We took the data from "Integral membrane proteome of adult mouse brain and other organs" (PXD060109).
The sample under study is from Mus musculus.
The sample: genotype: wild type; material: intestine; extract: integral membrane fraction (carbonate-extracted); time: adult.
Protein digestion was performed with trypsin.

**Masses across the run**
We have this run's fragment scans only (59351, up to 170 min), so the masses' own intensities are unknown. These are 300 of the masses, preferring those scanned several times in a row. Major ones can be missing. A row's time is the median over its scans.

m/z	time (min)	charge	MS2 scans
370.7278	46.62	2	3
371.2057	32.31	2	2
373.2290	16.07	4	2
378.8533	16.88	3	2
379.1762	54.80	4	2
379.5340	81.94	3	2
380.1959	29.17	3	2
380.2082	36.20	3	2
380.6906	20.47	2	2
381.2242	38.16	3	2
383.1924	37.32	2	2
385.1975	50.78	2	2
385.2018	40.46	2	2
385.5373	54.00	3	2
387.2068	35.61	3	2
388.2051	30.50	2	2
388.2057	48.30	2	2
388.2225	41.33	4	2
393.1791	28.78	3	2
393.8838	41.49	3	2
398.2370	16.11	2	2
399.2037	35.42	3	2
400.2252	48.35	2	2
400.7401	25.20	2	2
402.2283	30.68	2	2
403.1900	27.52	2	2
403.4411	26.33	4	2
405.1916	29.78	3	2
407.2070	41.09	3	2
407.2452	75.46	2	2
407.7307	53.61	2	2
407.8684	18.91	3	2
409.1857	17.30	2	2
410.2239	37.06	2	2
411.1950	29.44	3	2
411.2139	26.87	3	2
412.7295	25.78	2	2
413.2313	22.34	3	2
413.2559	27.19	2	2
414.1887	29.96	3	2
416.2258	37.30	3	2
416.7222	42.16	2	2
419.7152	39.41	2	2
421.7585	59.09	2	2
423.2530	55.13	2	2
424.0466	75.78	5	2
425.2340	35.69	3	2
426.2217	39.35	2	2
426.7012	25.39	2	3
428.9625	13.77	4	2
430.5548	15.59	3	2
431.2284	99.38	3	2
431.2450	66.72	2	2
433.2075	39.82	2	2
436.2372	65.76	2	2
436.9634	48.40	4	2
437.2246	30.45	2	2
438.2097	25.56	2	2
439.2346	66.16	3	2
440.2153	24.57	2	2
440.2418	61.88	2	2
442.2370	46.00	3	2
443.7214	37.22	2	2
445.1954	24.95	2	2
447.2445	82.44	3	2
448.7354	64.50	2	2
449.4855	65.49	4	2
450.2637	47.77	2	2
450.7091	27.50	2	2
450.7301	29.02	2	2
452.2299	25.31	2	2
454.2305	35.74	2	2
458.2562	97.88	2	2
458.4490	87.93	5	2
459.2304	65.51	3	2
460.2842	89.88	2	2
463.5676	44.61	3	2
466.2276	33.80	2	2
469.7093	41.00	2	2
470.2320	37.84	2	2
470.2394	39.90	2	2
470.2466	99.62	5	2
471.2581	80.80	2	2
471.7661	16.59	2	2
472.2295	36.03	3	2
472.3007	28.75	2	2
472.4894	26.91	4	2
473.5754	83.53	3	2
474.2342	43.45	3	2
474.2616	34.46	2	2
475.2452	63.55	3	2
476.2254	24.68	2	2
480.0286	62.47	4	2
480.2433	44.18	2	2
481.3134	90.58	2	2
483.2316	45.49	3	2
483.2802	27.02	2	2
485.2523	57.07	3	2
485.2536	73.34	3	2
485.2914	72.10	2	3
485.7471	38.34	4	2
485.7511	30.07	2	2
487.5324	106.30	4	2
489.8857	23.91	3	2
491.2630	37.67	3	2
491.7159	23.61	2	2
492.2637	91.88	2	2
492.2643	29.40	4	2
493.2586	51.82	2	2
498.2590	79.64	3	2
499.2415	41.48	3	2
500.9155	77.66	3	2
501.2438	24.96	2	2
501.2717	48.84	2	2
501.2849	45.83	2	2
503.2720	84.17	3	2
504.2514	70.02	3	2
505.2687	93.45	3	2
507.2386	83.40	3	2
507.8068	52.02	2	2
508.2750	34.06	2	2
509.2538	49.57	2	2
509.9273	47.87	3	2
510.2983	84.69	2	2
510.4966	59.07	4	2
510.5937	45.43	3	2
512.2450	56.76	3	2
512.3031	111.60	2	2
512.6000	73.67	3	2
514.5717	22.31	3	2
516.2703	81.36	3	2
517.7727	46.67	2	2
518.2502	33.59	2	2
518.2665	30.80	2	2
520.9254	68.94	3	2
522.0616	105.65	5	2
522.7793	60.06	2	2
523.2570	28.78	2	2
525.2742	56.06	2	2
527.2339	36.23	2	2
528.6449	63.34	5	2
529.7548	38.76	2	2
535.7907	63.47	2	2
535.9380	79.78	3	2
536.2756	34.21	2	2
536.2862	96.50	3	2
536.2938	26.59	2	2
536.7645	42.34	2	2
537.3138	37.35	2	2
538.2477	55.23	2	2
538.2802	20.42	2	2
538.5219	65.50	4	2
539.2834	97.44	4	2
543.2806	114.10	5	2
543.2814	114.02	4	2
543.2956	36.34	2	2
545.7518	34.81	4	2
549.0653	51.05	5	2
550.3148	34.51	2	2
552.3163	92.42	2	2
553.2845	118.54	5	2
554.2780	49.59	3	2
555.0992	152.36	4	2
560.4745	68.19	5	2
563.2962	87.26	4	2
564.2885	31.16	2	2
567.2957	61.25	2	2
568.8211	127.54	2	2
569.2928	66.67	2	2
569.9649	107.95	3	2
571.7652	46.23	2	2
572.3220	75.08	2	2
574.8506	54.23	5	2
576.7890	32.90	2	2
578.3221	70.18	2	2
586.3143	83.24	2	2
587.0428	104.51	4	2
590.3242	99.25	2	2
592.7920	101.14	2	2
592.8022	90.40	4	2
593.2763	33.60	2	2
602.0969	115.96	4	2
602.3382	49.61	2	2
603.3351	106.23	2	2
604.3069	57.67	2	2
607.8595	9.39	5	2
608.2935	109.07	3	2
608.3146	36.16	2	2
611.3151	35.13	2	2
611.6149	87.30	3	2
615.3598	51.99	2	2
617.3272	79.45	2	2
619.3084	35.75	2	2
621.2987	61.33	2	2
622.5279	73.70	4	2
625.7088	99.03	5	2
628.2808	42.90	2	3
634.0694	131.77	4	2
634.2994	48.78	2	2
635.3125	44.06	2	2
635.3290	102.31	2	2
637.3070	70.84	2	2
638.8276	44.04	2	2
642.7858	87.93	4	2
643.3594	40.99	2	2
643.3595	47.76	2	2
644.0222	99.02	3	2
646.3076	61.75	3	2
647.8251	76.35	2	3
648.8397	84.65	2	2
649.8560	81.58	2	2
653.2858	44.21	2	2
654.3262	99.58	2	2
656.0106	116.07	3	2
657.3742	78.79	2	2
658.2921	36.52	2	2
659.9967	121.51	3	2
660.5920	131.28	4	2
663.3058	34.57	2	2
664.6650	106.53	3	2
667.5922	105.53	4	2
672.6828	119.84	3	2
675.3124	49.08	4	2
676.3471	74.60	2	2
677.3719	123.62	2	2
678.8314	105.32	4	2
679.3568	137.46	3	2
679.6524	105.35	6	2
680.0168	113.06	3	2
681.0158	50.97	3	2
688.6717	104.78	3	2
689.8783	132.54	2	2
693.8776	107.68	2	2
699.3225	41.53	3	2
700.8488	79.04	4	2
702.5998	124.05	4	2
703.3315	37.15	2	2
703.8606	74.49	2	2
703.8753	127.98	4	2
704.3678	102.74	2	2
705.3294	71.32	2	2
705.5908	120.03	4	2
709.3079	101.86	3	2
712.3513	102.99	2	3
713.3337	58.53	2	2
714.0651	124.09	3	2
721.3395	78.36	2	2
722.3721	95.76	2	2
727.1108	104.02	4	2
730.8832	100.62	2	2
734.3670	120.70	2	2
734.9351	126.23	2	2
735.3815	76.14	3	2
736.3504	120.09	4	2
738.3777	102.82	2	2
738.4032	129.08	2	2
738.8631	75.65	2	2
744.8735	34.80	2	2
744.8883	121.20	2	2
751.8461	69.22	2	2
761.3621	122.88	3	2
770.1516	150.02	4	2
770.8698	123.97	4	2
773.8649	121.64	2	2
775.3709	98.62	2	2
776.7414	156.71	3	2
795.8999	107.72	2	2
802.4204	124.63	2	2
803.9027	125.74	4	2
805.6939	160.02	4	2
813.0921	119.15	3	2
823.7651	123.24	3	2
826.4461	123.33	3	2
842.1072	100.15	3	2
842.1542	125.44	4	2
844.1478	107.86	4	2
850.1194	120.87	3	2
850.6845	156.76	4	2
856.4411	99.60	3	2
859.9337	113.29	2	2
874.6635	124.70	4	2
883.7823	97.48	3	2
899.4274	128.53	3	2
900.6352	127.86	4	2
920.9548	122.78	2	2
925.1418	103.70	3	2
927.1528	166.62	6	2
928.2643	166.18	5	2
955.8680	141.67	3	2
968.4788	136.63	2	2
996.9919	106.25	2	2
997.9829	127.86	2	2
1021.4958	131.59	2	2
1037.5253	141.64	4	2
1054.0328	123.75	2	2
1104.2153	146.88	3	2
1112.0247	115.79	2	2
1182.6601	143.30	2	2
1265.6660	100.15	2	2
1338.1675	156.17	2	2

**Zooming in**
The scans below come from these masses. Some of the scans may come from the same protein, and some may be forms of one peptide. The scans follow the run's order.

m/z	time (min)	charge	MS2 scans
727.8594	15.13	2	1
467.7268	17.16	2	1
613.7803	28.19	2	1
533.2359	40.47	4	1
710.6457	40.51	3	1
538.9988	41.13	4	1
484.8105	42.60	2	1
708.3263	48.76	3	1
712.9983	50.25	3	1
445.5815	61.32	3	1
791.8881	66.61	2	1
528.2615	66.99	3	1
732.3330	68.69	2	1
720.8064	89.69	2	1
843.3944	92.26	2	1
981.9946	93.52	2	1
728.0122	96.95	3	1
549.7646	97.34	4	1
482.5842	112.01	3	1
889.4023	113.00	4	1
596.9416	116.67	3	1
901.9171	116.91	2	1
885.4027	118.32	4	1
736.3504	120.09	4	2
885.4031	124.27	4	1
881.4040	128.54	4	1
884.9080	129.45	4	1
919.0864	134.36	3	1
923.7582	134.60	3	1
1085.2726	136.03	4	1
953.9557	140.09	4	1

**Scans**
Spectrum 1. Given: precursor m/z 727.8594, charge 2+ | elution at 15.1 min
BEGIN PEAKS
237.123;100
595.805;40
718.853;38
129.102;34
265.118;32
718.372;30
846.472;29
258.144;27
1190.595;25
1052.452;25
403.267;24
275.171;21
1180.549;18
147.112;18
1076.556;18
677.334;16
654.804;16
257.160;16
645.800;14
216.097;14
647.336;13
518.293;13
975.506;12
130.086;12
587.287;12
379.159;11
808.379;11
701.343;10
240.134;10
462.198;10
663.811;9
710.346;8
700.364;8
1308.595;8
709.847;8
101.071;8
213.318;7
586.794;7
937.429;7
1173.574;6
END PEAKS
Annotated peaks: 147.112 [y1 +K], 275.171 [y2 +Q], 403.267 [y3 +K], 518.293 [y4 +D], 647.336 [y5 +E], 718.372 [y6 +A], 846.472 [y7 +K], 975.506 [y8 +E], 1076.556 [y9 +T], 1190.595 [y10 +N], 595.805 [y10²⁺], 677.334 [y11²⁺ +Y], 265.118 [b2 +TY], 379.159 [b3 +N], 808.379 [b7], 937.429 [b8 +E], 1052.452 [b9 +D], 1180.549 [b10 +K], 1308.595 [b11 +Q], 654.804 [b11²⁺], 129.102 [y1-H2O], 130.086 [y1-NH3], 257.160 [y2-H2O], 258.144 [y2-NH3], 700.364 [y6-H2O], 701.343 [y6-NH3], 1173.574 [y10-NH3], 586.794 [y10-H2O²⁺], 587.287 [y10-NH3²⁺], 462.198 [b4-H2O], 645.800 [b11-H2O²⁺], 237.123 [a2], 718.853 [precursor-H2O²⁺], 216.097 [NT internal], 101.071 [Imm-Q]
Matches:
1) TYNTEKAEDKQK	very strong, 99%
From: Transmembrane 9 superfamily member 2 (Tm9sf2, P58021)

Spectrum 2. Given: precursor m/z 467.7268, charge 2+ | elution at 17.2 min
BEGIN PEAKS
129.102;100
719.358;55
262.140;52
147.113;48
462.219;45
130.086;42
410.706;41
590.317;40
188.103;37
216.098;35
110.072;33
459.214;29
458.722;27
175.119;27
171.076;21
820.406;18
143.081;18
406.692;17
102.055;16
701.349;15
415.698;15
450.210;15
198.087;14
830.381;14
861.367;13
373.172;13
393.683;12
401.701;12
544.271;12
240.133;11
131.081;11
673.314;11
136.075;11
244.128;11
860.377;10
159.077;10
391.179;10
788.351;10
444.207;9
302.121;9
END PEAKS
Annotated peaks: 147.113 [y1 +K], 262.140 [y2 +D], 391.179 [y3 +E], 462.219 [y4 +A], 590.317 [y5 +K], 719.358 [y6 +E], 820.406 [y7 +T], 410.706 [y7²⁺], 216.098 [b2 +NT], 544.271 [b5 +EKA], 673.314 [b6 +E], 788.351 [b7 +D], 129.102 [y1-H2O], 130.086 [y1-NH3], 244.128 [y2-H2O], 373.172 [y3-H2O], 444.207 [y4-H2O], 701.349 [y6-H2O], 401.701 [y7-H2O²⁺], 198.087 [b2-H2O], 188.103 [a2], 458.722 [precursor-H2O²⁺], 459.214 [precursor-NH3²⁺], 102.055 [Imm-E]
Matches:
1) NTEKAEDK	very strong, 99%
From: Transmembrane 9 superfamily member 2 (Tm9sf2, P58021)

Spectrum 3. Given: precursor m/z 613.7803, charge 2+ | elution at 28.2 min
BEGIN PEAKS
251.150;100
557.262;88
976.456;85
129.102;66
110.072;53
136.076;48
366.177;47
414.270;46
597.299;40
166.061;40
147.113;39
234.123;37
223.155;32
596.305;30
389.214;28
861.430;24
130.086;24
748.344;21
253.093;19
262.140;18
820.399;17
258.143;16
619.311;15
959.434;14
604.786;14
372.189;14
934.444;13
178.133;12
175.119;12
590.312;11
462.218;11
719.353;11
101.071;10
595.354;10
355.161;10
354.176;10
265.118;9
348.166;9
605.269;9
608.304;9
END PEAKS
Against scan 2, this peptide measures about 292.11 Da heavier. Recurring here: scan 2's y1, y2, y4, y5, y6 and y7.
Annotated peaks: 147.113 [y1 +K], 262.140 [y2 +D], 462.218 [y4 +AE], 590.312 [y5 +K], 719.353 [y6 +E], 820.399 [y7 +T], 934.444 [y8 +N], 129.102 [y1-H2O], 130.086 [y1-NH3], 265.118 [a2], 605.269 [precursor-NH3²⁺], 136.076 [Imm-Y]
Matches:
1) (+27.99)-TYNTEKAEDK	strong, 85%
2) T(+27.99)YNTEKAEDK	very weak, 5%
From: Transmembrane 9 superfamily member 2 (Tm9sf2, P58021)

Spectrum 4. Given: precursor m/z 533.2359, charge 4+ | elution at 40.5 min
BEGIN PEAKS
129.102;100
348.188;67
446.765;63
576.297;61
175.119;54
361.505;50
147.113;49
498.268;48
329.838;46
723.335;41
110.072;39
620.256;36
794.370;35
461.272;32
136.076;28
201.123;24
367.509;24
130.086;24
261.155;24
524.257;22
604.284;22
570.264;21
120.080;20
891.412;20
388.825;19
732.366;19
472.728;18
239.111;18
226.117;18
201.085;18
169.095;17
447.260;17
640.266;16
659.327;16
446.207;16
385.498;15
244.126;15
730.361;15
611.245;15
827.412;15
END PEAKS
Annotated peaks: 147.113 [y1 +K], 261.155 [y2 +N], 348.188 [y3 +S], 461.272 [y4 +I], 576.297 [y5 +D], 723.335 [y6 +M(+15.99)], 794.370 [y7 +A], 891.412 [y8 +P], 446.207 [y8²⁺], 239.111 [b2 +HT], 604.284 [b5 +HID], 732.366 [b6 +K], 472.728 [b8²⁺ +PD], 620.256 [b11²⁺ +C(+47.98)SG], 129.102 [y1-H2O], 130.086 [y1-NH3], 244.126 [y2-NH3], 611.245 [b11-H2O²⁺], 169.095 [PA internal], 201.123 [IS internal], 226.117 [GPA internal], 110.072 [Imm-H]
Matches:
1) HTHIDKPDC(+47.98)SGPAM(+15.99)DISNK	strong, 85%
2) something else	very weak, 15%
From: Transmembrane 9 superfamily member 2 (Tm9sf2, P58021)

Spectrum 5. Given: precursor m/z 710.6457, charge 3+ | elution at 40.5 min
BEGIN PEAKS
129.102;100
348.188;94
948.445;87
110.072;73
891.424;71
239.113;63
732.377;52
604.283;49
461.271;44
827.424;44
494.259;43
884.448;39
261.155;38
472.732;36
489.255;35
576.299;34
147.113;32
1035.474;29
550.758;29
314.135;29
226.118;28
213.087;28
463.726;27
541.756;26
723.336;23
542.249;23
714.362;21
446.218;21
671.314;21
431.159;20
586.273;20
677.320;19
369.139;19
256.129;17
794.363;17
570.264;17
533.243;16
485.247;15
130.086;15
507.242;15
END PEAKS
The same neutral mass as scan 4, in a different charge state and at about the same time. Shared peaks include scan 4's y2, y3, y4, y5, y6, y7, y8 and y8²⁺.
Annotated peaks: 147.113 [y1 +K], 261.155 [y2 +N], 348.188 [y3 +S], 461.271 [y4 +I], 576.299 [y5 +D], 723.336 [y6 +M(+15.99)], 794.363 [y7 +A], 891.424 [y8 +P], 446.218 [y8²⁺], 948.445 [y9 +G], 1035.474 [y10 +S], 239.113 [b2 +HT], 489.255 [b4 +HI], 604.283 [b5 +D], 732.377 [b6 +K], 472.732 [b8²⁺ +PD], 129.102 [y1-H2O], 130.086 [y1-NH3], 827.424 [y8-CH4SO], 884.448 [y9-CH4SO], 586.273 [b5-H2O], 714.362 [b6-H2O], 463.726 [b8-H2O²⁺], 213.087 [PD internal], 226.118 [GPA internal], 431.159 [PAM(+15.99)D internal], 110.072 [Imm-H]
Matches:
1) HTHIDKPDC(+47.98)SGPAM(+15.99)DISNK	strong, 90%
From: Transmembrane 9 superfamily member 2 (Tm9sf2, P58021)

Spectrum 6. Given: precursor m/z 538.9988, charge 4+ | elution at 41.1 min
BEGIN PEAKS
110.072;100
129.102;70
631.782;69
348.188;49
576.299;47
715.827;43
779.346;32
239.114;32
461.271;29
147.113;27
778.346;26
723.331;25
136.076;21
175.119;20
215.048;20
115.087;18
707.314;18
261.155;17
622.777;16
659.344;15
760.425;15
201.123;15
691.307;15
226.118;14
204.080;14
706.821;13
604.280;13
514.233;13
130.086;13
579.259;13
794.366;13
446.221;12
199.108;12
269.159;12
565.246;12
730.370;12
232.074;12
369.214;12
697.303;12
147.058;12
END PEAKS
Compared with scan 5, this peptide measures about 23.05 Da heavier. Recurring here: that scan's y1, y2, y3, y4, y5, y6, y7 and y8²⁺.
Annotated peaks: 147.113 [y1 +K], 261.155 [y2 +N], 348.188 [y3 +S], 461.271 [y4 +I], 576.299 [y5 +D], 723.331 [y6 +M(+15.99)], 794.366 [y7 +A], 446.221 [y8²⁺ +P], 239.114 [b2 +HT], 604.280 [b5 +HID], 631.782 [b11²⁺], 715.827 [b13²⁺ +PA], 129.102 [y1-H2O], 130.086 [y1-NH3], 730.370 [y7-CH4SO], 622.777 [b11-H2O²⁺], 706.821 [b13-H2O²⁺], 707.314 [b13-NH3²⁺], 201.123 [IS internal], 226.118 [GPA internal], 110.072 [Imm-H]
Matches:
1) HTHIDKPDC(+71.04)SGPAM(+15.99)DISNK	moderate, 65%
2) something else	very weak, 35%
From: Transmembrane 9 superfamily member 2 (Tm9sf2, P58021), if the peptide is right

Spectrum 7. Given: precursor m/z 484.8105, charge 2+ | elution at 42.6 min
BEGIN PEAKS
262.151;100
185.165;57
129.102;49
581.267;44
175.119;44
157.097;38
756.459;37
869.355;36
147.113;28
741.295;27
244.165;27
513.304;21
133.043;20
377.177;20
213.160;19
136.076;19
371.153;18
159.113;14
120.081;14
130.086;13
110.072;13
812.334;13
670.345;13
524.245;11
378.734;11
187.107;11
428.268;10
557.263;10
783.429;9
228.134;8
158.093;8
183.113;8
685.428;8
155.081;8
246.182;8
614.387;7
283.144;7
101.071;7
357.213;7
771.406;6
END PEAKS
Annotated peaks: 147.113 [y1 +K], 244.165 [y2 +P], 614.387 [y5 +KLE], 685.428 [y6 +A], 756.459 [y7 +A], 378.734 [y7²⁺], 428.268 [y8²⁺ +V], 213.160 [b2 +LV], 129.102 [y1-H2O], 130.086 [y1-NH3], 185.165 [a2]
Matches:
1) LVAAKLEPK	very strong, 99%
From: Transmembrane 9 superfamily member 2 (Tm9sf2, P58021)

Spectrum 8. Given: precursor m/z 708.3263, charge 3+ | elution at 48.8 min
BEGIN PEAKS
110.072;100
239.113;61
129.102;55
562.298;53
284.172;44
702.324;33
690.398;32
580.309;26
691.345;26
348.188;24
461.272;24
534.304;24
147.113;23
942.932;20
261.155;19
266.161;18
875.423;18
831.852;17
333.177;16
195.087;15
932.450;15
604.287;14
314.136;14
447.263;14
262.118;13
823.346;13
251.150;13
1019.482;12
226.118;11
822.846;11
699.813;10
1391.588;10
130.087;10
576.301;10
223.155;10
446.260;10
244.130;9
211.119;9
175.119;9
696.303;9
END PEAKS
Compared with scan 4, this peptide measures about 6.96 Da lighter. The peaks in common include that scan's b2, b5, y1, y2, y3, y4 and y5.
Annotated peaks: 147.113 [y1 +K], 261.155 [y2 +N], 348.188 [y3 +S], 461.272 [y4 +I], 576.301 [y5 +D], 875.423 [y8 +PAM], 932.450 [y9 +G], 1019.482 [y10 +S], 1391.588 [y13 +PDC(+57.02)], 696.303 [y13²⁺], 942.932 [y17²⁺], 239.113 [b2 +HT], 604.287 [b5 +HID], 831.852 [b15²⁺], 129.102 [y1-H2O], 130.087 [y1-NH3], 244.130 [y2-NH3], 699.813 [b13-H2O²⁺], 822.846 [b15-H2O²⁺], 823.346 [b15-NH3²⁺], 211.119 [a2], 702.324 [precursor-H2O³⁺], 223.155 [HI-CO internal], 226.118 [GPA internal], 251.150 [HI internal], 110.072 [Imm-H]
Matches:
1) HTHIDKPDC(+57.02)SGPAMDISNK	very strong, 99%
From: Transmembrane 9 superfamily member 2 (Tm9sf2, P58021)

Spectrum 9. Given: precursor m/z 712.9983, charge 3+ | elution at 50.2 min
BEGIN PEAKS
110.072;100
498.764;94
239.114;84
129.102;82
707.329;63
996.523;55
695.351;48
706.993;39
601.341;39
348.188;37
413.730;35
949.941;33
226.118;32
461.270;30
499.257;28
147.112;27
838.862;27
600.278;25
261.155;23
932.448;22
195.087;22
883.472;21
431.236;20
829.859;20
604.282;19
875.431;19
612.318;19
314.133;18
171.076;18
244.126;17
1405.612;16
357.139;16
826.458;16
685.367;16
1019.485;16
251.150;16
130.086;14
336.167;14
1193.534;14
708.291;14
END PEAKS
Relative to scan 8, the neutral mass is about 14.02 Da heavier. Recurring here: that scan's b5, y1, y2, y3, y4, y8, y9 and y10. Moved by the same mass, divided by the ion's charge: that scan's b15²⁺ to 838.862, y13 to 1405.612, y17²⁺ to 949.941.
Annotated peaks: 147.112 [y1 +K], 261.155 [y2 +N], 348.188 [y3 +S], 461.270 [y4 +I], 707.329 [y6 +MD], 875.431 [y8 +PA], 932.448 [y9 +G], 1019.485 [y10 +S], 1193.534 [y11 +C(+71.04)], 1405.612 [y13 +PD], 949.941 [y17²⁺], 239.114 [b2 +HT], 604.282 [b5 +HID], 838.862 [b15²⁺], 129.102 [y1-H2O], 130.086 [y1-NH3], 244.126 [y2-NH3], 829.859 [b15-H2O²⁺], 706.993 [precursor-H2O³⁺], 226.118 [GPA internal], 251.150 [HI internal], 110.072 [Imm-H]
Matches:
1) HTHIDKPDC(+71.04)SGPAMDISNK	strong, 90%
From: Transmembrane 9 superfamily member 2 (Tm9sf2, P58021)

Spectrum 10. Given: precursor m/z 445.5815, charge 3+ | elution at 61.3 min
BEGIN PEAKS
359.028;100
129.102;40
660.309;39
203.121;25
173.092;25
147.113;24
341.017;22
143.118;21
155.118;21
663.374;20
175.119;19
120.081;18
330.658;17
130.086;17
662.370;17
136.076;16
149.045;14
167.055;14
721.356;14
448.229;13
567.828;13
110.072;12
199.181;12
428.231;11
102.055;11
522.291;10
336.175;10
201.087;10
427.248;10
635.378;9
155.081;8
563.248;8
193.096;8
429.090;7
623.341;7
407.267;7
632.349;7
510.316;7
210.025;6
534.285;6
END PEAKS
Annotated peaks: 147.113 [y1 +K], 407.267 [y3 +FL], 522.291 [y4 +D], 635.378 [y5 +L], 510.316 [y8²⁺ +KQK], 567.828 [y9²⁺ +D], 632.349 [y10²⁺ +E], 201.087 [b2 +AE], 129.102 [y1-H2O], 130.086 [y1-NH3], 623.341 [y10-H2O²⁺], 173.092 [a2], 102.055 [Imm-E], 120.081 [Imm-F]
Matches:
1) AEDKQKLDFLK	very strong, 99%
From: Transmembrane 9 superfamily member 2 (Tm9sf2, P58021)

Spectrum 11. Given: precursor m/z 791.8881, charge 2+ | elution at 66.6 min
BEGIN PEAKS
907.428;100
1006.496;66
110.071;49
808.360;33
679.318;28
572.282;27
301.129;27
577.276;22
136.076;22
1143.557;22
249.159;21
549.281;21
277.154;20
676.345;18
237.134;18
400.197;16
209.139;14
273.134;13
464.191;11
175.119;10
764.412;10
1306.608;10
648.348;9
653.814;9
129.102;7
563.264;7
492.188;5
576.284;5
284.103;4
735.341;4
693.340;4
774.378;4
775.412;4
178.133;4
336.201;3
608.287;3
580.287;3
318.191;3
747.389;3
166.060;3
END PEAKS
Annotated peaks: 175.119 [y1 +R], 679.318 [y7], 808.360 [y8 +E], 907.428 [y9 +V], 1006.496 [y10 +V], 1143.557 [y11 +H], 572.282 [y11²⁺], 1306.608 [y12 +Y], 653.814 [y12²⁺], 735.341 [y13²⁺ +Y], 277.154 [b2 +IY], 577.276 [b4 +YH], 676.345 [b5 +V], 775.412 [b6 +V], 249.159 [a2], 549.281 [a4], 648.348 [a5], 209.139 [HV-CO internal], 237.134 [HV internal], 273.134 [YH-CO internal], 301.129 [YH internal], 336.201 [HVV internal], 400.197 [YHV internal], 464.191 [YYH internal], 563.264 [YYHV internal], 110.071 [Imm-H], 136.076 [Imm-Y]
Matches:
1) IYYHVVETGSMGAR	very strong, 99%
From: Transmembrane 9 superfamily member 2 (Tm9sf2, P58021)

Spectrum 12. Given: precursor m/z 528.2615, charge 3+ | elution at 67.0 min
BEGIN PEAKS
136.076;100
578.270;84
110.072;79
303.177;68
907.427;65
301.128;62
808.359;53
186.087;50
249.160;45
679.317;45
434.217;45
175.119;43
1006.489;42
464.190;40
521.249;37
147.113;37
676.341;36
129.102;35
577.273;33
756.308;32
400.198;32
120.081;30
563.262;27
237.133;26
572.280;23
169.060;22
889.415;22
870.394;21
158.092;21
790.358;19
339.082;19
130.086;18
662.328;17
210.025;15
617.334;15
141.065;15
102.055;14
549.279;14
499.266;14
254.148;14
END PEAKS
Same neutral mass as scan 11, at another charge and at about the same time. Recurring here: that scan's b4, b5, y1, y7, y8, y9, y10 and y11²⁺.
Annotated peaks: 175.119 [y1 +R], 303.177 [y3 +GA], 434.217 [y4 +M], 521.249 [y5 +S], 578.270 [y6 +G], 679.317 [y7 +T], 808.359 [y8 +E], 907.427 [y9 +V], 1006.489 [y10 +V], 572.280 [y11²⁺ +H], 577.273 [b4], 676.341 [b5 +V], 158.092 [y1-NH3], 889.415 [y9-H2O], 249.160 [a2], 549.279 [a4], 237.133 [HV internal], 301.128 [YH internal], 400.198 [YHV internal], 464.190 [YYH internal], 499.266 [YHVV internal], 563.262 [YYHV internal], 102.055 [Imm-E], 110.072 [Imm-H], 136.076 [Imm-Y]
Matches:
1) IYYHVVETGSMGAR	very strong, 99%
From: Transmembrane 9 superfamily member 2 (Tm9sf2, P58021)

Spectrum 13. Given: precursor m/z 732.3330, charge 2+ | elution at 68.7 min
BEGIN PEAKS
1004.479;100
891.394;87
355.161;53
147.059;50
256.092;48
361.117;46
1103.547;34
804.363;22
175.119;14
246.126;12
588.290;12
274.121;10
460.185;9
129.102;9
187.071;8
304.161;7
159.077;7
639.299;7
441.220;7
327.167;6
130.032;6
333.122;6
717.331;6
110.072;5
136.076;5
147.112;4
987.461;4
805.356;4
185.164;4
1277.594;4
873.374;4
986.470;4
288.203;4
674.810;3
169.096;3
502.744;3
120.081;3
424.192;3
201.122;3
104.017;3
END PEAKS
Annotated peaks: 175.119 [y1 +R], 304.161 [y2 +E], 441.220 [y3 +H], 588.290 [y4 +F], 717.331 [y5 +E], 804.363 [y6 +S], 891.394 [y7 +S], 1004.479 [y8 +I], 502.744 [y8²⁺], 1103.547 [y9 +V], 1277.594 [y10 +C(+71.04)], 639.299 [y10²⁺], 187.071 [b2 +DA], 361.117 [b3 +C(+71.04)], 460.185 [b4 +V], 424.192 [y3-NH3], 986.470 [y8-H2O], 987.461 [y8-NH3], 159.077 [a2], 333.122 [a3], 201.122 [IS internal], 246.126 [C(+71.04)V-CO internal], 274.121 [C(+71.04)V internal], 110.072 [Imm-H], 120.081 [Imm-F]
Matches:
1) DAC(+71.04)VISSEFHER	strong, 90%
From: Transmembrane 9 superfamily member 2 (Tm9sf2, P58021)

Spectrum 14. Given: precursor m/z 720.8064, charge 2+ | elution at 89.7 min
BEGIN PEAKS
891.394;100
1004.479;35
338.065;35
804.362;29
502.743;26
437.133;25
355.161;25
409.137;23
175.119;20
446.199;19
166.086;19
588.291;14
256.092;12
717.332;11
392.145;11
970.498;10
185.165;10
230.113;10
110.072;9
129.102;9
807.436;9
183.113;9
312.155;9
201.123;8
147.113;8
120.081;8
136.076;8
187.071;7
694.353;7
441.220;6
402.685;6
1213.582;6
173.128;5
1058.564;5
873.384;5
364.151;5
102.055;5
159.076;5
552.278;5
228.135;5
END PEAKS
Against scan 13, this peptide measures about 23.05 Da lighter. Shared peaks include that scan's y1, y3, y4, y5, y6, y7, y8 and y8²⁺. Moved by the same mass: that scan's b3 to 338.065, b4 to 437.133.
Annotated peaks: 175.119 [y1 +R], 441.220 [y3 +HE], 588.291 [y4 +F], 717.332 [y5 +E], 804.362 [y6 +S], 402.685 [y6²⁺], 891.394 [y7 +S], 446.199 [y7²⁺], 1004.479 [y8 +I], 502.743 [y8²⁺], 552.278 [y9²⁺ +V], 187.071 [b2 +DA], 338.065 [b3 +C(+47.98)], 437.133 [b4 +V], 873.384 [y7-H2O], 159.076 [a2], 409.137 [a4], 173.128 [IS-CO internal], 183.113 [IS-H2O internal], 201.123 [IS internal], 364.151 [C(+47.98)VI internal], 102.055 [Imm-E], 110.072 [Imm-H], 120.081 [Imm-F]
Matches:
1) DAC(+47.98)VISSEFHER	strong, 90%
From: Transmembrane 9 superfamily member 2 (Tm9sf2, P58021)

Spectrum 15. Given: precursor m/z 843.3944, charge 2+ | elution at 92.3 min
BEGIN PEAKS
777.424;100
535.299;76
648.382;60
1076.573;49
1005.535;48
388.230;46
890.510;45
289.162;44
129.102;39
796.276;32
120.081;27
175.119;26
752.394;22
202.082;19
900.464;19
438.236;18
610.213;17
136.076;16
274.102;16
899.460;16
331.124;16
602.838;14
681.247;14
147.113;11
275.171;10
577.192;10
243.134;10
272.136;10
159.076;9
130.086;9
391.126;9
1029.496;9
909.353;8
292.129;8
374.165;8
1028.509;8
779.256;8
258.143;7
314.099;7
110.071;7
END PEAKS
Annotated peaks: 175.119 [y1 +R], 289.162 [y2 +N], 388.230 [y3 +V], 535.299 [y4 +F], 648.382 [y5 +L], 777.424 [y6 +E], 890.510 [y7 +I], 1005.535 [y8 +D], 1076.573 [y9 +A], 602.838 [y10²⁺ +K], 202.082 [b2 +SN], 331.124 [b3 +E], 610.213 [b5 +C(+47.98)K], 681.247 [b6 +A], 796.276 [b7 +D], 909.353 [b8 +I], 272.136 [y2-NH3], 314.099 [b3-NH3], 779.256 [b7-NH3], 243.134 [IE internal], 120.081 [Imm-F]
Matches:
1) SNEC(+47.98)KADIELFVNR	strong, 90%
From: Transmembrane 9 superfamily member 2 (Tm9sf2, P58021)

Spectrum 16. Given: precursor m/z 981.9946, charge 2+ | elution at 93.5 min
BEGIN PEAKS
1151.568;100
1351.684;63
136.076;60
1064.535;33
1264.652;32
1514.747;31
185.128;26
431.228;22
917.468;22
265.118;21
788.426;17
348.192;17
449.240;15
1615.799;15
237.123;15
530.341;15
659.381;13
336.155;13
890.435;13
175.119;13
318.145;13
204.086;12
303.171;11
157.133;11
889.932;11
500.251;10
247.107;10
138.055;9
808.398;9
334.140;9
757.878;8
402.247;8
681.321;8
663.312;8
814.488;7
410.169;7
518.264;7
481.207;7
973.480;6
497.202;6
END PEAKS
Annotated peaks: 175.119 [y1 +R], 402.247 [y3 +NI], 530.341 [y4 +K], 659.381 [y5 +E], 788.426 [y6 +E], 917.468 [y7 +E], 1064.535 [y8 +F], 1151.568 [y9 +S], 1264.652 [y10 +I], 1351.684 [y11 +S], 1514.747 [y12 +Y], 757.878 [y12²⁺], 1615.799 [y13 +T], 808.398 [y13²⁺], 889.932 [y14²⁺ +Y], 185.128 [b2 +IA], 348.192 [b3 +Y], 449.240 [b4 +T], 431.228 [b4-H2O], 681.321 [b6-H2O], 157.133 [a2], 973.480 [precursor-NH3²⁺], 237.123 [YT-CO internal], 247.107 [YT-H2O internal], 265.118 [YT internal], 318.145 [AYT-H2O internal], 336.155 [AYT internal], 136.076 [Imm-Y], 890.435 [y14²⁺ iso1]
Matches:
1) IAYTYSISFEEEKNIR	very strong, 99%
From: Transmembrane 9 superfamily member 2 (Tm9sf2, P58021)

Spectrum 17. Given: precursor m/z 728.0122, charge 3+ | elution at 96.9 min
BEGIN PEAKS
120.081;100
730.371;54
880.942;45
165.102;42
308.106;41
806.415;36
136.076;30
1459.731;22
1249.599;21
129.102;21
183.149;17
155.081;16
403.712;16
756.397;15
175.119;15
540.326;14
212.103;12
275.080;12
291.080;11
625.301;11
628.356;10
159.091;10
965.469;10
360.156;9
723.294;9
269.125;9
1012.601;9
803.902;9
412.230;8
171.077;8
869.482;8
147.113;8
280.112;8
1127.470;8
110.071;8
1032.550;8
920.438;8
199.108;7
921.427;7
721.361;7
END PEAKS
Annotated peaks: 147.113 [y1 +K], 412.230 [y4 +GHA], 540.326 [y5 +K], 756.397 [y7 +TD], 869.482 [y8 +I], 1032.550 [y9 +Y], 1249.599 [y11 +GC(+57.02)], 625.301 [y11²⁺], 1459.731 [y13 +PI], 730.371 [y13²⁺], 803.902 [y14²⁺ +F], 880.942 [y16²⁺ +PG], 308.106 [b2 +FC(+57.02)], 723.294 [b6], 129.102 [y1-H2O], 721.361 [y13-H2O²⁺], 280.112 [a2], 155.081 [PG internal], 212.103 [NP internal], 269.125 [NPG internal], 275.080 [C(+57.02)N internal], 110.071 [Imm-H], 120.081 [Imm-F], 136.076 [Imm-Y]
Matches:
1) FC(+57.02)NPGFPIGC(+57.02)YITDKGHAK	very strong, 99%
From: Transmembrane 9 superfamily member 2 (Tm9sf2, P58021)

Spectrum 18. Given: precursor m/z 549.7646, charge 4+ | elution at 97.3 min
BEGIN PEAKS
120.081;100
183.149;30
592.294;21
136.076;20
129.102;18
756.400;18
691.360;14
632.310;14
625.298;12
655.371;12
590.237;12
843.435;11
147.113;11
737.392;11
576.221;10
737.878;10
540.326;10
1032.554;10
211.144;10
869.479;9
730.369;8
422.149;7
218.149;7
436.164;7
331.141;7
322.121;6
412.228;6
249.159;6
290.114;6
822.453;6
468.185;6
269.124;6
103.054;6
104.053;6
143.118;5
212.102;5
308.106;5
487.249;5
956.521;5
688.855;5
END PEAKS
Against scan 17, the neutral mass is about 14.01 Da heavier. The peaks in common include that scan's b2, y1, y4, y5, y7, y8 and y9. Shifted by that mass, divided by the ion's charge: that scan's y11²⁺ to 632.310, y13²⁺ to 737.392.
Annotated peaks: 147.113 [y1 +K], 218.149 [y2 +A], 412.228 [y4 +GH], 540.326 [y5 +K], 756.400 [y7 +TD], 869.479 [y8 +I], 1032.554 [y9 +Y], 632.310 [y11²⁺ +GC(+71.04)], 688.855 [y12²⁺ +I], 737.392 [y13²⁺ +P], 592.294 [y16³⁺ +PGF], 308.106 [b2 +FC(+57.02)], 422.149 [b3 +N], 576.221 [b5 +PG], 129.102 [y1-H2O], 183.149 [PI-CO internal], 211.144 [PI internal], 212.102 [NP internal], 269.124 [NPG internal], 120.081 [Imm-F], 136.076 [Imm-Y]
Matches:
1) FC(+57.02)NPGFPIGC(+71.04)YITDKGHAK	moderate, 75%
2) something else	very weak, 25%
From: Transmembrane 9 superfamily member 2 (Tm9sf2, P58021), if the peptide is right

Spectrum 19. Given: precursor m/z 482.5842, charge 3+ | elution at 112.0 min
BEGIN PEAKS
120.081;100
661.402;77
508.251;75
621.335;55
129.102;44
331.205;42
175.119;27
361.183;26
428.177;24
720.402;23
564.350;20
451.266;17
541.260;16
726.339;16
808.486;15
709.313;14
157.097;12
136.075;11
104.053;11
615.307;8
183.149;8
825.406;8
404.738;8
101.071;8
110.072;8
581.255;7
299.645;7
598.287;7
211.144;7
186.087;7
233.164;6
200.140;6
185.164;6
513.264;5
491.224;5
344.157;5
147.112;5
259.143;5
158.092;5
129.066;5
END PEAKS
Annotated peaks: 175.119 [y1 +R], 361.183 [y3 +GE], 508.251 [y4 +F], 621.335 [y5 +L], 720.402 [y6 +V], 428.177 [b4], 541.260 [b5 +L], 598.287 [b6 +G], 726.339 [b7 +Q], 825.406 [b8 +V], 158.092 [y1-NH3], 344.157 [y3-NH3], 491.224 [y4-NH3], 581.255 [b6-NH3], 709.313 [b7-NH3], 157.097 [a2], 513.264 [a5], 186.087 [GQ internal], 101.071 [Imm-Q], 120.081 [Imm-F]
Matches:
1) PSENLGQVLFGER	very strong, 99%
From: Transmembrane 9 superfamily member 2 (Tm9sf2, P58021)

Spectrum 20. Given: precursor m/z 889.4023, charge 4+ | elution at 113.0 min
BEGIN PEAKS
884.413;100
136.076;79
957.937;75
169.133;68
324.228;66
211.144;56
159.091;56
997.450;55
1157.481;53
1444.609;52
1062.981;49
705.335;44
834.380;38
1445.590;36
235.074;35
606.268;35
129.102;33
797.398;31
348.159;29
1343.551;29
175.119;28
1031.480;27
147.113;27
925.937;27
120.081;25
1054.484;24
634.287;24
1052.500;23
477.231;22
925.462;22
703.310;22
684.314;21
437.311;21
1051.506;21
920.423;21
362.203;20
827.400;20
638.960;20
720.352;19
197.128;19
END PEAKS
Annotated peaks: 147.113 [y1 +K], 362.203 [y3 +SQ], 477.231 [y4 +D], 606.268 [y5 +E], 705.335 [y6 +V], 834.380 [y7 +E], 997.450 [y8 +Y], 1157.481 [y9 +C(+57.02)], 1343.551 [y10 +W], 1444.609 [y11 +T], 235.074 [b2 +SM(+15.99)], 348.159 [b3 +L], 720.352 [b11²⁺], 827.400 [b13²⁺ +VD], 884.413 [b14²⁺ +N], 957.937 [b15²⁺ +M(+15.99)], 638.960 [b15³⁺], 129.102 [y1-H2O], 169.133 [PV-CO internal], 197.128 [PV internal], 136.076 [Imm-Y], 159.091 [Imm-W]
Matches:
1) SM(+15.99)LLNYQHHWIVDNM(+15.99)PVTWC(+57.02)YEVEDSQK	very strong, 99%
From: Transmembrane 9 superfamily member 2 (Tm9sf2, P58021)

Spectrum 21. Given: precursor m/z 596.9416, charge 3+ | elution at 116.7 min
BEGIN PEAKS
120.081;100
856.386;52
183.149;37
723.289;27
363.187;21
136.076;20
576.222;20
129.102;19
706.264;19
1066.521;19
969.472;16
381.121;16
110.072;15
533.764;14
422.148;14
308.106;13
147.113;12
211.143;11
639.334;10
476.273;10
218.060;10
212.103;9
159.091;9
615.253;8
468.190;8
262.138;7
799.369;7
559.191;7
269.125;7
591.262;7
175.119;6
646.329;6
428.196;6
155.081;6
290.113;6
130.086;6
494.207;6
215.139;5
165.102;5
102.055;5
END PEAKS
Compared with scan 17, this peptide measures about 393.21 Da lighter. Shared peaks include that scan's b2, b6 and y1. Shifted by that mass: that scan's y7 to 363.187 (y3 here), y8 to 476.273 (y4 here), y9 to 639.334 (y5 here), y11 to 856.386 (y7 here), y13 to 1066.521 (y9 here).
Annotated peaks: 147.113 [y1 +K], 262.138 [y2 +D], 363.187 [y3 +T], 476.273 [y4 +I], 639.334 [y5 +Y], 799.369 [y6 +C(+57.02)], 856.386 [y7 +G], 969.472 [y8 +I], 1066.521 [y9 +P], 533.764 [y9²⁺], 308.106 [b2 +FC(+57.02)], 422.148 [b3 +N], 576.222 [b5 +PG], 723.289 [b6 +F], 129.102 [y1-H2O], 130.086 [y1-NH3], 559.191 [b5-NH3], 706.264 [b6-NH3], 591.262 [precursor-NH3³⁺], 155.081 [PG internal], 183.149 [PI-CO internal], 211.143 [PI internal], 212.103 [NP internal], 215.139 [IT internal], 218.060 [GC(+57.02) internal], 269.125 [NPG internal], 381.121 [GC(+57.02)Y internal], 428.196 [PIGC(+57.02) internal], 494.207 [IGC(+57.02)Y internal], 120.081 [Imm-F], 136.076 [Imm-Y]
Matches:
1) FC(+57.02)NPGFPIGC(+57.02)YITDK	very strong, 99%
From: Transmembrane 9 superfamily member 2 (Tm9sf2, P58021)

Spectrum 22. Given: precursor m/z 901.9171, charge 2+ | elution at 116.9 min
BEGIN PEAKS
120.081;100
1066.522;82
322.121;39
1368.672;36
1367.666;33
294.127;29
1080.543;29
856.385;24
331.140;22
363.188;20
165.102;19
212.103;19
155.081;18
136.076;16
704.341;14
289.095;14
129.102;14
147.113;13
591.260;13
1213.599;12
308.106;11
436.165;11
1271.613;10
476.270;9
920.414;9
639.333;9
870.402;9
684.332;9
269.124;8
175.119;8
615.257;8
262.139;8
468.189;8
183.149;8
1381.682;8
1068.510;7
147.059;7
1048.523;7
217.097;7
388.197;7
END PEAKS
Compared with scan 21, this peptide measures about 14.02 Da heavier. The peaks in common include that scan's y1, y2, y3, y4, y5, y7 and y9. Moved by the same mass: scan 21's b2 to 322.121, b3 to 436.165.
Annotated peaks: 147.113 [y1 +K], 262.139 [y2 +D], 363.188 [y3 +T], 476.270 [y4 +I], 639.333 [y5 +Y], 856.385 [y7 +GC(+57.02)], 1066.522 [y9 +PI], 1213.599 [y10 +F], 1367.666 [y12 +PG], 684.332 [y12²⁺], 322.121 [b2 +FC(+71.04)], 436.165 [b3 +N], 129.102 [y1-H2O], 294.127 [a2], 155.081 [PG internal], 212.103 [NP internal], 269.124 [NPG internal], 289.095 [C(+71.04)N internal], 591.260 [PIGC(+57.02)Y internal], 704.341 [PIGC(+57.02)YI internal], 120.081 [Imm-F], 136.076 [Imm-Y], 1368.672 [y12 iso1]
Matches:
1) FC(+71.04)NPGFPIGC(+57.02)YITDK	moderate, 75%
2) something else	very weak, 25%
From: Transmembrane 9 superfamily member 2 (Tm9sf2, P58021), if the peptide is right

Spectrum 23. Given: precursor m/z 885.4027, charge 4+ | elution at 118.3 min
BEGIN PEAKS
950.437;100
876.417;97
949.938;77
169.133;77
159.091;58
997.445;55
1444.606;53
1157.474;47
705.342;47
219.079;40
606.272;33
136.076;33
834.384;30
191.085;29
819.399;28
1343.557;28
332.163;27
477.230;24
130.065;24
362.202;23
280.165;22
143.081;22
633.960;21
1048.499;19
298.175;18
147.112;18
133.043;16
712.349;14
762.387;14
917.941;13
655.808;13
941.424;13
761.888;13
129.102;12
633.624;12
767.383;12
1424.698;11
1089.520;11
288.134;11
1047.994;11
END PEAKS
Relative to scan 20, the neutral mass is about 16.00 Da lighter. Recurring here: that scan's y4, y5, y6, y7, y8, y9, y10 and y11. Moved by the same mass, divided by the ion's charge: scan 20's b2 to 219.079, b3 to 332.163, b11²⁺ to 712.349, b13²⁺ to 819.399, b14²⁺ to 876.417.
Annotated peaks: 147.112 [y1 +K], 362.202 [y3 +SQ], 477.230 [y4 +D], 606.272 [y5 +E], 705.342 [y6 +V], 834.384 [y7 +E], 997.445 [y8 +Y], 1157.474 [y9 +C(+57.02)], 1343.557 [y10 +W], 1444.606 [y11 +T], 219.079 [b2 +SM], 332.163 [b3 +L], 655.808 [b10²⁺], 712.349 [b11²⁺ +I], 761.888 [b12²⁺ +V], 819.399 [b13²⁺ +D], 876.417 [b14²⁺ +N], 949.938 [b15²⁺ +M(+15.99)], 633.624 [b15³⁺], 1047.994 [b17²⁺ +PV], 129.102 [y1-H2O], 941.424 [b15-NH3²⁺], 1089.520 [b18-H2O²⁺], 191.085 [a2], 280.165 [PVT-H2O internal], 288.134 [TW internal], 298.175 [PVT internal], 133.043 [Imm-C(cam)], 136.076 [Imm-Y], 159.091 [Imm-W], 633.960 [b15³⁺ iso1], 762.387 [b12²⁺ iso1], 950.437 [b15²⁺ iso1], 1048.499 [b17²⁺ iso1]
Matches:
1) SMLLNYQHHWIVDNM(+15.99)PVTWC(+57.02)YEVEDSQK	very strong, 99%
From: Transmembrane 9 superfamily member 2 (Tm9sf2, P58021)

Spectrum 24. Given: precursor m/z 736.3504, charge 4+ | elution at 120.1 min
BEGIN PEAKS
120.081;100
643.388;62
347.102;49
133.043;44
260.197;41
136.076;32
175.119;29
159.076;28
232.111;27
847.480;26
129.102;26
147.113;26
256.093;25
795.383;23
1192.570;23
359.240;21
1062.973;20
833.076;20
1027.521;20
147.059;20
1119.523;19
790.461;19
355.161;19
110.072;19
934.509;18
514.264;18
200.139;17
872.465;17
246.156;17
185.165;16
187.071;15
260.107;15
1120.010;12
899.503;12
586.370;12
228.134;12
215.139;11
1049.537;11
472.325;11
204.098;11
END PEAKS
Annotated peaks: 147.113 [y1 +K], 260.197 [y2 +I], 872.465 [y7], 1192.570 [y19²⁺], 795.383 [y19³⁺], 833.076 [y20³⁺ +I], 187.071 [b2 +DA], 347.102 [b3 +C(+57.02)], 129.102 [y1-H2O], 159.076 [a2], 232.111 [C(+57.02)V-CO internal], 260.107 [C(+57.02)V internal], 110.072 [Imm-H], 120.081 [Imm-F], 133.043 [Imm-C(cam)], 136.076 [Imm-Y]
Matches:
1) DAC(+57.02)VISSEFHERDTFYIFNHVDIK	strong, 90%
From: Transmembrane 9 superfamily member 2 (Tm9sf2, P58021)

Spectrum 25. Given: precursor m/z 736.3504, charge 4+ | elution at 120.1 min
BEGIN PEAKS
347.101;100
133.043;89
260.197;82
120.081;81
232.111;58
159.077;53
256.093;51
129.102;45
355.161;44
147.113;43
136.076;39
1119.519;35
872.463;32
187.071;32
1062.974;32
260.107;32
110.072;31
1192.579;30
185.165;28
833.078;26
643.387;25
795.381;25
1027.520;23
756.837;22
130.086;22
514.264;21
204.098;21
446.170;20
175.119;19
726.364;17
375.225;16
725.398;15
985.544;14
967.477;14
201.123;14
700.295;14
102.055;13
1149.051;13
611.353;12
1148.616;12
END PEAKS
Same precursor as scan 24 and at about the same time. Shared peaks include scan 24's b2, b3, y1, y2, y7, y19²⁺, y19³⁺ and y20³⁺.
Annotated peaks: 147.113 [y1 +K], 260.197 [y2 +I], 375.225 [y3 +D], 611.353 [y5 +HV], 725.398 [y6 +N], 872.463 [y7 +F], 985.544 [y8 +I], 1148.616 [y9 +Y], 967.477 [y15²⁺], 1149.051 [y18²⁺ +SEF], 1192.579 [y19²⁺ +S], 795.381 [y19³⁺], 833.078 [y20³⁺ +I], 187.071 [b2 +DA], 347.101 [b3 +C(+57.02)], 446.170 [b4 +V], 129.102 [y1-H2O], 130.086 [y1-NH3], 159.077 [a2], 201.123 [IS internal], 232.111 [C(+57.02)V-CO internal], 260.107 [C(+57.02)V internal], 102.055 [Imm-E], 110.072 [Imm-H], 120.081 [Imm-F], 133.043 [Imm-C(cam)], 136.076 [Imm-Y]
Matches:
1) DAC(+57.02)VISSEFHERDTFYIFNHVDIK	very strong, 99%
From: Transmembrane 9 superfamily member 2 (Tm9sf2, P58021)

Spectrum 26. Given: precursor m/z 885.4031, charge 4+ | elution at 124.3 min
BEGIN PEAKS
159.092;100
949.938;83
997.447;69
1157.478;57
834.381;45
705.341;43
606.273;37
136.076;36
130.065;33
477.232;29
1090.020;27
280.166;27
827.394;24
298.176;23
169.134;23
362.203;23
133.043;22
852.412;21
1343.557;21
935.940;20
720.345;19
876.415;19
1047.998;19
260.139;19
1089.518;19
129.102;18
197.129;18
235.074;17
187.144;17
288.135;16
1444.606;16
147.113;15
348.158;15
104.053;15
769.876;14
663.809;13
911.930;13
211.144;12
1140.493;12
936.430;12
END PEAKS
Same precursor as scan 23, but 6 min later. A modification may sit on another residue here, which would move the fragments between the two sites. The peaks in common include scan 23's y4, y5, y6, y7, y8, y9, y10 and y11.
Annotated peaks: 147.113 [y1 +K], 362.203 [y3 +SQ], 477.232 [y4 +D], 606.273 [y5 +E], 705.341 [y6 +V], 834.381 [y7 +E], 997.447 [y8 +Y], 1157.478 [y9 +C(+57.02)], 1343.557 [y10 +W], 1444.606 [y11 +T], 235.074 [b2 +SM(+15.99)], 348.158 [b3 +L], 663.809 [b10²⁺], 720.345 [b11²⁺ +I], 769.876 [b12²⁺ +V], 827.394 [b13²⁺ +D], 949.938 [b15²⁺ +NM], 1047.998 [b17²⁺ +PV], 129.102 [y1-H2O], 1089.518 [b18-H2O²⁺], 169.134 [PV-CO internal], 197.129 [PV internal], 260.139 [TW-CO internal], 280.166 [PVT-H2O internal], 288.135 [TW internal], 298.176 [PVT internal], 104.053 [Imm-M], 133.043 [Imm-C(cam)], 136.076 [Imm-Y], 159.092 [Imm-W], 1090.020 [b18-H2O²⁺ iso1]
Matches:
1) SM(+15.99)LLNYQHHWIVDNMPVTWC(+57.02)YEVEDSQK	very strong, 99%
From: Transmembrane 9 superfamily member 2 (Tm9sf2, P58021)

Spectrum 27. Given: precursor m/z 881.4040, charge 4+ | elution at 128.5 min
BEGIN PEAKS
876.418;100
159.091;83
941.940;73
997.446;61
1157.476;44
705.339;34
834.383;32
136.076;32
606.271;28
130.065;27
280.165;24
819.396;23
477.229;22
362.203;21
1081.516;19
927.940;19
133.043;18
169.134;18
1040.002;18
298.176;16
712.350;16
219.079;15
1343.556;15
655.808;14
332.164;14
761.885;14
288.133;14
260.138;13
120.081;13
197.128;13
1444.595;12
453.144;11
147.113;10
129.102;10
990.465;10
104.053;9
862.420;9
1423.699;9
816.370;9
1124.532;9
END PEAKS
Against scan 23, the neutral mass is about 15.99 Da lighter. Recurring here: that scan's y4, y5, y6, y7, y8, y9, y10 and y11. Shifted by that mass, divided by the ion's charge: scan 23's b15²⁺ to 941.940, b17²⁺ to 1040.002.
Annotated peaks: 147.113 [y1 +K], 362.203 [y3 +SQ], 477.229 [y4 +D], 606.271 [y5 +E], 705.339 [y6 +V], 834.383 [y7 +E], 997.446 [y8 +Y], 1157.476 [y9 +C(+57.02)], 1343.556 [y10 +W], 1444.595 [y11 +T], 219.079 [b2 +SM], 332.164 [b3 +L], 1124.532 [b9], 655.808 [b10²⁺ +W], 1423.699 [b11 +I], 712.350 [b11²⁺], 761.885 [b12²⁺ +V], 819.396 [b13²⁺ +D], 876.418 [b14²⁺ +N], 941.940 [b15²⁺ +M], 990.465 [b16²⁺ +P], 1040.002 [b17²⁺ +V], 129.102 [y1-H2O], 816.370 [y7-H2O], 1081.516 [b18-H2O²⁺], 169.134 [PV-CO internal], 197.128 [PV internal], 260.138 [TW-CO internal], 280.165 [PVT-H2O internal], 288.133 [TW internal], 298.176 [PVT internal], 453.144 [C(+57.02)YE internal], 104.053 [Imm-M], 133.043 [Imm-C(cam)], 136.076 [Imm-Y], 159.091 [Imm-W]
Matches:
1) SMLLNYQHHWIVDNMPVTWC(+57.02)YEVEDSQK	very strong, 99%
From: Transmembrane 9 superfamily member 2 (Tm9sf2, P58021)

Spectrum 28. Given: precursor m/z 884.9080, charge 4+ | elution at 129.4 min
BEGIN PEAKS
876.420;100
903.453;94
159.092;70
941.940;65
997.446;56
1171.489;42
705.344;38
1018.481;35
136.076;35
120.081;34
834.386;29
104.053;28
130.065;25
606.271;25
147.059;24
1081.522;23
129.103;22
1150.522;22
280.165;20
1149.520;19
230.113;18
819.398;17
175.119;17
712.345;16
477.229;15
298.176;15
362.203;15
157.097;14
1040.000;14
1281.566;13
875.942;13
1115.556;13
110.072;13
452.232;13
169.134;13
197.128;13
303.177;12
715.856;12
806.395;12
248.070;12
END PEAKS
Annotated peaks: 362.203 [y3 +SQK], 477.229 [y4 +D], 606.271 [y5 +E], 705.344 [y6 +V], 834.386 [y7 +E], 997.446 [y8 +Y], 1171.489 [y9 +C(+71.04)], 1150.522 [y27³⁺], 712.345 [b11²⁺], 819.398 [b13²⁺ +VD], 876.420 [b14²⁺ +N], 941.940 [b15²⁺ +M], 1040.000 [b17²⁺ +PV], 129.103 [y1-H2O], 230.113 [y4-H2O²⁺], 1081.522 [b18-H2O²⁺], 169.134 [PV-CO internal], 197.128 [PV internal], 280.165 [PVT-H2O internal], 298.176 [PVT internal], 104.053 [Imm-M], 110.072 [Imm-H], 136.076 [Imm-Y], 159.092 [Imm-W]
Matches:
1) SMLLNYQHHWIVDNMPVTWC(+71.04)YEVEDSQK	weak, 40%
2) something else	weak, 60%
From: Transmembrane 9 superfamily member 2 (Tm9sf2, P58021), if the peptide is right

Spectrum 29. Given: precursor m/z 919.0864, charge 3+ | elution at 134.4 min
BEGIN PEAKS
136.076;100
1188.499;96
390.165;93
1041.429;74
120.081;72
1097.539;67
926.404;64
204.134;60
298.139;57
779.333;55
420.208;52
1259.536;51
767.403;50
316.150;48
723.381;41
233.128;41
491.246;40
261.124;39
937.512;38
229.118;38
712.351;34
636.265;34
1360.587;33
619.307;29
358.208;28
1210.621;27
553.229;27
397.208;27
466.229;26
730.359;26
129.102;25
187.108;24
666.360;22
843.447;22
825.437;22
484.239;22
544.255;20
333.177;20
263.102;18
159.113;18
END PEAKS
Annotated peaks: 204.134 [y2 +GK], 333.177 [y3 +E], 420.208 [y4 +S], 491.246 [y5 +A], 619.307 [y6 +Q], 779.333 [y7 +C(+57.02)], 926.404 [y8 +F], 1041.429 [y9 +D], 1188.499 [y10 +F], 1259.536 [y11 +A], 1360.587 [y12 +T], 229.118 [b2 +LD], 316.150 [b3 +S], 730.359 [b7], 843.447 [b8 +L], 129.102 [y1-H2O], 187.108 [y2-NH3], 298.139 [b3-H2O], 397.208 [b4-H2O], 712.351 [b7-H2O], 825.437 [b8-H2O], 233.128 [PY-CO internal], 261.124 [PY internal], 263.102 [FD internal], 390.165 [PYE internal], 553.229 [PYEY internal], 120.081 [Imm-F], 136.076 [Imm-Y]
Matches:
1) LDSVESVLPYEYTAFDFC(+57.02)QASEGK	very strong, 99%
From: Transmembrane 9 superfamily member 2 (Tm9sf2, P58021)

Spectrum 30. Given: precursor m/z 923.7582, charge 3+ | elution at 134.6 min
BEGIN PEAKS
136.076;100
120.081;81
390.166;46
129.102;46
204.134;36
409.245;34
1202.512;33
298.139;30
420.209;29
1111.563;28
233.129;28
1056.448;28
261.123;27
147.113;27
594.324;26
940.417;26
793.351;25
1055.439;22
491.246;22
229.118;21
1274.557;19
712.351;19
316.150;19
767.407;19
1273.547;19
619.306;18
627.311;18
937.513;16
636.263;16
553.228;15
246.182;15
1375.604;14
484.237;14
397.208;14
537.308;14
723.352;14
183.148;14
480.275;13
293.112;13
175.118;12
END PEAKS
Relative to scan 29, the neutral mass is about 14.02 Da heavier. The peaks in common include that scan's b2, b3, y2, y4, y5 and y6. Moved by the same mass: that scan's y7 to 793.351, y8 to 940.417, y9 to 1055.439, y10 to 1202.512, y11 to 1273.547.
Annotated peaks: 147.113 [y1 +K], 204.134 [y2 +G], 420.209 [y4 +SE], 491.246 [y5 +A], 619.306 [y6 +Q], 793.351 [y7 +C(+71.04)], 940.417 [y8 +F], 1055.439 [y9 +D], 1202.512 [y10 +F], 1273.547 [y11 +A], 229.118 [b2 +LD], 316.150 [b3 +S], 129.102 [y1-H2O], 298.139 [b3-H2O], 397.208 [b4-H2O], 712.351 [b7-H2O], 233.129 [PY-CO internal], 261.123 [PY internal], 293.112 [YE internal], 390.166 [PYE internal], 553.228 [PYEY internal], 120.081 [Imm-F], 136.076 [Imm-Y], 1056.448 [y9 iso1], 1274.557 [y11 iso1]
Matches:
1) LDSVESVLPYEYTAFDFC(+71.04)QASEGK	strong, 90%
From: Transmembrane 9 superfamily member 2 (Tm9sf2, P58021)

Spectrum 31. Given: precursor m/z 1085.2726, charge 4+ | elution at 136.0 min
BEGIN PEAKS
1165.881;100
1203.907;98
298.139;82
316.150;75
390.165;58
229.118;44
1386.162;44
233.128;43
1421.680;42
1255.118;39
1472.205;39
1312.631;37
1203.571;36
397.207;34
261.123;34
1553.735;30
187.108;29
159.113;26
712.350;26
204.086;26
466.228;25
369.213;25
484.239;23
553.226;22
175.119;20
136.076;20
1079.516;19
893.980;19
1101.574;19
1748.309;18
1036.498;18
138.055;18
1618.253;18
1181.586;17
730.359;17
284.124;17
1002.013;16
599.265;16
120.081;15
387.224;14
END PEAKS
Against scan 29, this peptide measures about 1582.82 Da heavier. The peaks in common include scan 29's b2, b3 and b7.
Annotated peaks: 175.119 [y1 +R], 893.980 [y16²⁺], 1002.013 [y18²⁺ +SE], 1101.574 [y20²⁺ +QA], 1181.586 [y21²⁺ +C(+57.02)], 1255.118 [y22²⁺ +F], 1312.631 [y23²⁺ +D], 1386.162 [y24²⁺ +F], 1421.680 [y25²⁺ +A], 1472.205 [y26²⁺ +T], 1553.735 [y27²⁺ +Y], 1618.253 [y28²⁺ +E], 1748.309 [y30²⁺ +PY], 1165.881 [y30³⁺], 1203.571 [y31³⁺ +L], 229.118 [b2 +LD], 316.150 [b3 +S], 730.359 [b7], 298.139 [b3-H2O], 397.207 [b4-H2O], 712.350 [b7-H2O], 159.113 [SV-CO internal], 187.108 [SV internal], 233.128 [PY-CO internal], 261.123 [PY internal], 390.165 [PYE internal], 553.226 [PYEY internal], 120.081 [Imm-F], 136.076 [Imm-Y], 1203.907 [y31³⁺ iso1]
Matches:
1) LDSVESVLPYEYTAFDFC(+57.02)QASEGKRPSENLGQVLFGER	strong, 90%
From: Transmembrane 9 superfamily member 2 (Tm9sf2, P58021)

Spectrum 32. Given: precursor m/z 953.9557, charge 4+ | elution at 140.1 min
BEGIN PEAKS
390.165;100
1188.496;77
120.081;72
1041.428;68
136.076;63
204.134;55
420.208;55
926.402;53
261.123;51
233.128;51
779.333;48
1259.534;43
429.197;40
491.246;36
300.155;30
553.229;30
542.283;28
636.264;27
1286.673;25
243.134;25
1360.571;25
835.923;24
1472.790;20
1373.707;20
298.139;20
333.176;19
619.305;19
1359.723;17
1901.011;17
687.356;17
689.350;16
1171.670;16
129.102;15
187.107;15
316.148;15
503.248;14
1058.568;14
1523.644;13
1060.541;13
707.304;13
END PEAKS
Compared with scan 29, the neutral mass is about 1057.56 Da heavier. Recurring here: that scan's y5, y6, y7, y8, y9, y10, y11 and y12. Shifted by that mass: scan 29's b2 to 1286.673 (b11 here), b3 to 1373.707 (b12 here), b8 to 1901.011 (b17 here).
Annotated peaks: 204.134 [y2 +GK], 333.176 [y3 +E], 420.208 [y4 +S], 491.246 [y5 +A], 619.305 [y6 +Q], 779.333 [y7 +C(+57.02)], 926.402 [y8 +F], 1041.428 [y9 +D], 1188.496 [y10 +F], 1259.534 [y11 +A], 1360.571 [y12 +T], 1523.644 [y13 +Y], 300.155 [b3 +ADI], 429.197 [b4 +E], 542.283 [b5 +L], 689.350 [b6 +F], 1058.568 [b9 +VNR], 1286.673 [b11 +LD], 1373.707 [b12 +S], 687.356 [b12²⁺], 1901.011 [b17], 129.102 [y1-H2O], 187.107 [y2-NH3], 316.148 [y3-NH3], 835.923 [b15-H2O²⁺], 233.128 [PY-CO internal], 243.134 [IE internal], 261.123 [PY internal], 390.165 [PYE internal], 503.248 [LPYE internal], 553.229 [PYEY internal], 120.081 [Imm-F], 136.076 [Imm-Y]
Matches:
1) ADIELFVNRLDSVESVLPYEYTAFDFC(+57.02)QASEGK	very strong, 99%
From: Transmembrane 9 superfamily member 2 (Tm9sf2, P58021)

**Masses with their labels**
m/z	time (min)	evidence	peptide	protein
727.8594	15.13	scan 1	TYNTEKAEDKQK	Tm9sf2
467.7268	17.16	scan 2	NTEKAEDK	Tm9sf2
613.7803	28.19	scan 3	(+27.99)-TYNTEKAEDK (site uncertain)	Tm9sf2
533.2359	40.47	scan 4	HTHIDKPDC(+47.98)SGPAM(+15.99)DISNK	Tm9sf2
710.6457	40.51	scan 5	HTHIDKPDC(+47.98)SGPAM(+15.99)DISNK	Tm9sf2
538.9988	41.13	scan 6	HTHIDKPDC(+71.04)SGPAM(+15.99)DISNK (uncertain)	Tm9sf2, if the peptide is right
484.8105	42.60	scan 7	LVAAKLEPK	Tm9sf2
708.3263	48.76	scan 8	HTHIDKPDC(+57.02)SGPAMDISNK	Tm9sf2
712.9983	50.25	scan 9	HTHIDKPDC(+71.04)SGPAMDISNK	Tm9sf2
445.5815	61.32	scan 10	AEDKQKLDFLK	Tm9sf2
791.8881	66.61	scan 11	IYYHVVETGSMGAR	Tm9sf2
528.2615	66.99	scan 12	IYYHVVETGSMGAR	Tm9sf2
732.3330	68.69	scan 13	DAC(+71.04)VISSEFHER	Tm9sf2
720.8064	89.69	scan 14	DAC(+47.98)VISSEFHER	Tm9sf2
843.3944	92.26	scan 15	SNEC(+47.98)KADIELFVNR	Tm9sf2
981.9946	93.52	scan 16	IAYTYSISFEEEKNIR	Tm9sf2
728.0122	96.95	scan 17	FC(+57.02)NPGFPIGC(+57.02)YITDKGHAK	Tm9sf2
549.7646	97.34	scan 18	FC(+57.02)NPGFPIGC(+71.04)YITDKGHAK (uncertain)	Tm9sf2, if the peptide is right
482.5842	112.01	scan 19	PSENLGQVLFGER	Tm9sf2
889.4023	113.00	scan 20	SM(+15.99)LLNYQHHWIVDNM(+15.99)PVTWC(+57.02)YEVEDSQK	Tm9sf2
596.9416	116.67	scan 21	FC(+57.02)NPGFPIGC(+57.02)YITDK	Tm9sf2
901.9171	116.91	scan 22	FC(+71.04)NPGFPIGC(+57.02)YITDK (uncertain)	Tm9sf2, if the peptide is right
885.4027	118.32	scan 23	SMLLNYQHHWIVDNM(+15.99)PVTWC(+57.02)YEVEDSQK	Tm9sf2
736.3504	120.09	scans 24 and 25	DAC(+57.02)VISSEFHERDTFYIFNHVDIK	Tm9sf2
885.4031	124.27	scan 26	SM(+15.99)LLNYQHHWIVDNMPVTWC(+57.02)YEVEDSQK	Tm9sf2
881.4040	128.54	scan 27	SMLLNYQHHWIVDNMPVTWC(+57.02)YEVEDSQK	Tm9sf2
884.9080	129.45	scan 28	SMLLNYQHHWIVDNMPVTWC(+71.04)YEVEDSQK (only a guess)	Tm9sf2, if the peptide is right
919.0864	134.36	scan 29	LDSVESVLPYEYTAFDFC(+57.02)QASEGK	Tm9sf2
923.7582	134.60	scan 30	LDSVESVLPYEYTAFDFC(+71.04)QASEGK	Tm9sf2
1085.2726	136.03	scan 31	LDSVESVLPYEYTAFDFC(+57.02)QASEGKRPSENLGQVLFGER	Tm9sf2
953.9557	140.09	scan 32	ADIELFVNRLDSVESVLPYEYTAFDFC(+57.02)QASEGK	Tm9sf2

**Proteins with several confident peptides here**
- Scans 1, 2, 3, 4, 5, 7, 8, 9, 10, 11, 12, 13, 14, 15, 16, 17, 19, 20, 21, 23, 24, 25, 26, 27, 29, 30, 31 and 32: 18 peptides of Transmembrane 9 superfamily member 2 (Tm9sf2, P58021). These scans cover residues 52-103, 126-142, 144-237, 241-259 and 266-281 of its 662 residues. Scans 6, 18, 22 and 28 may belong here too.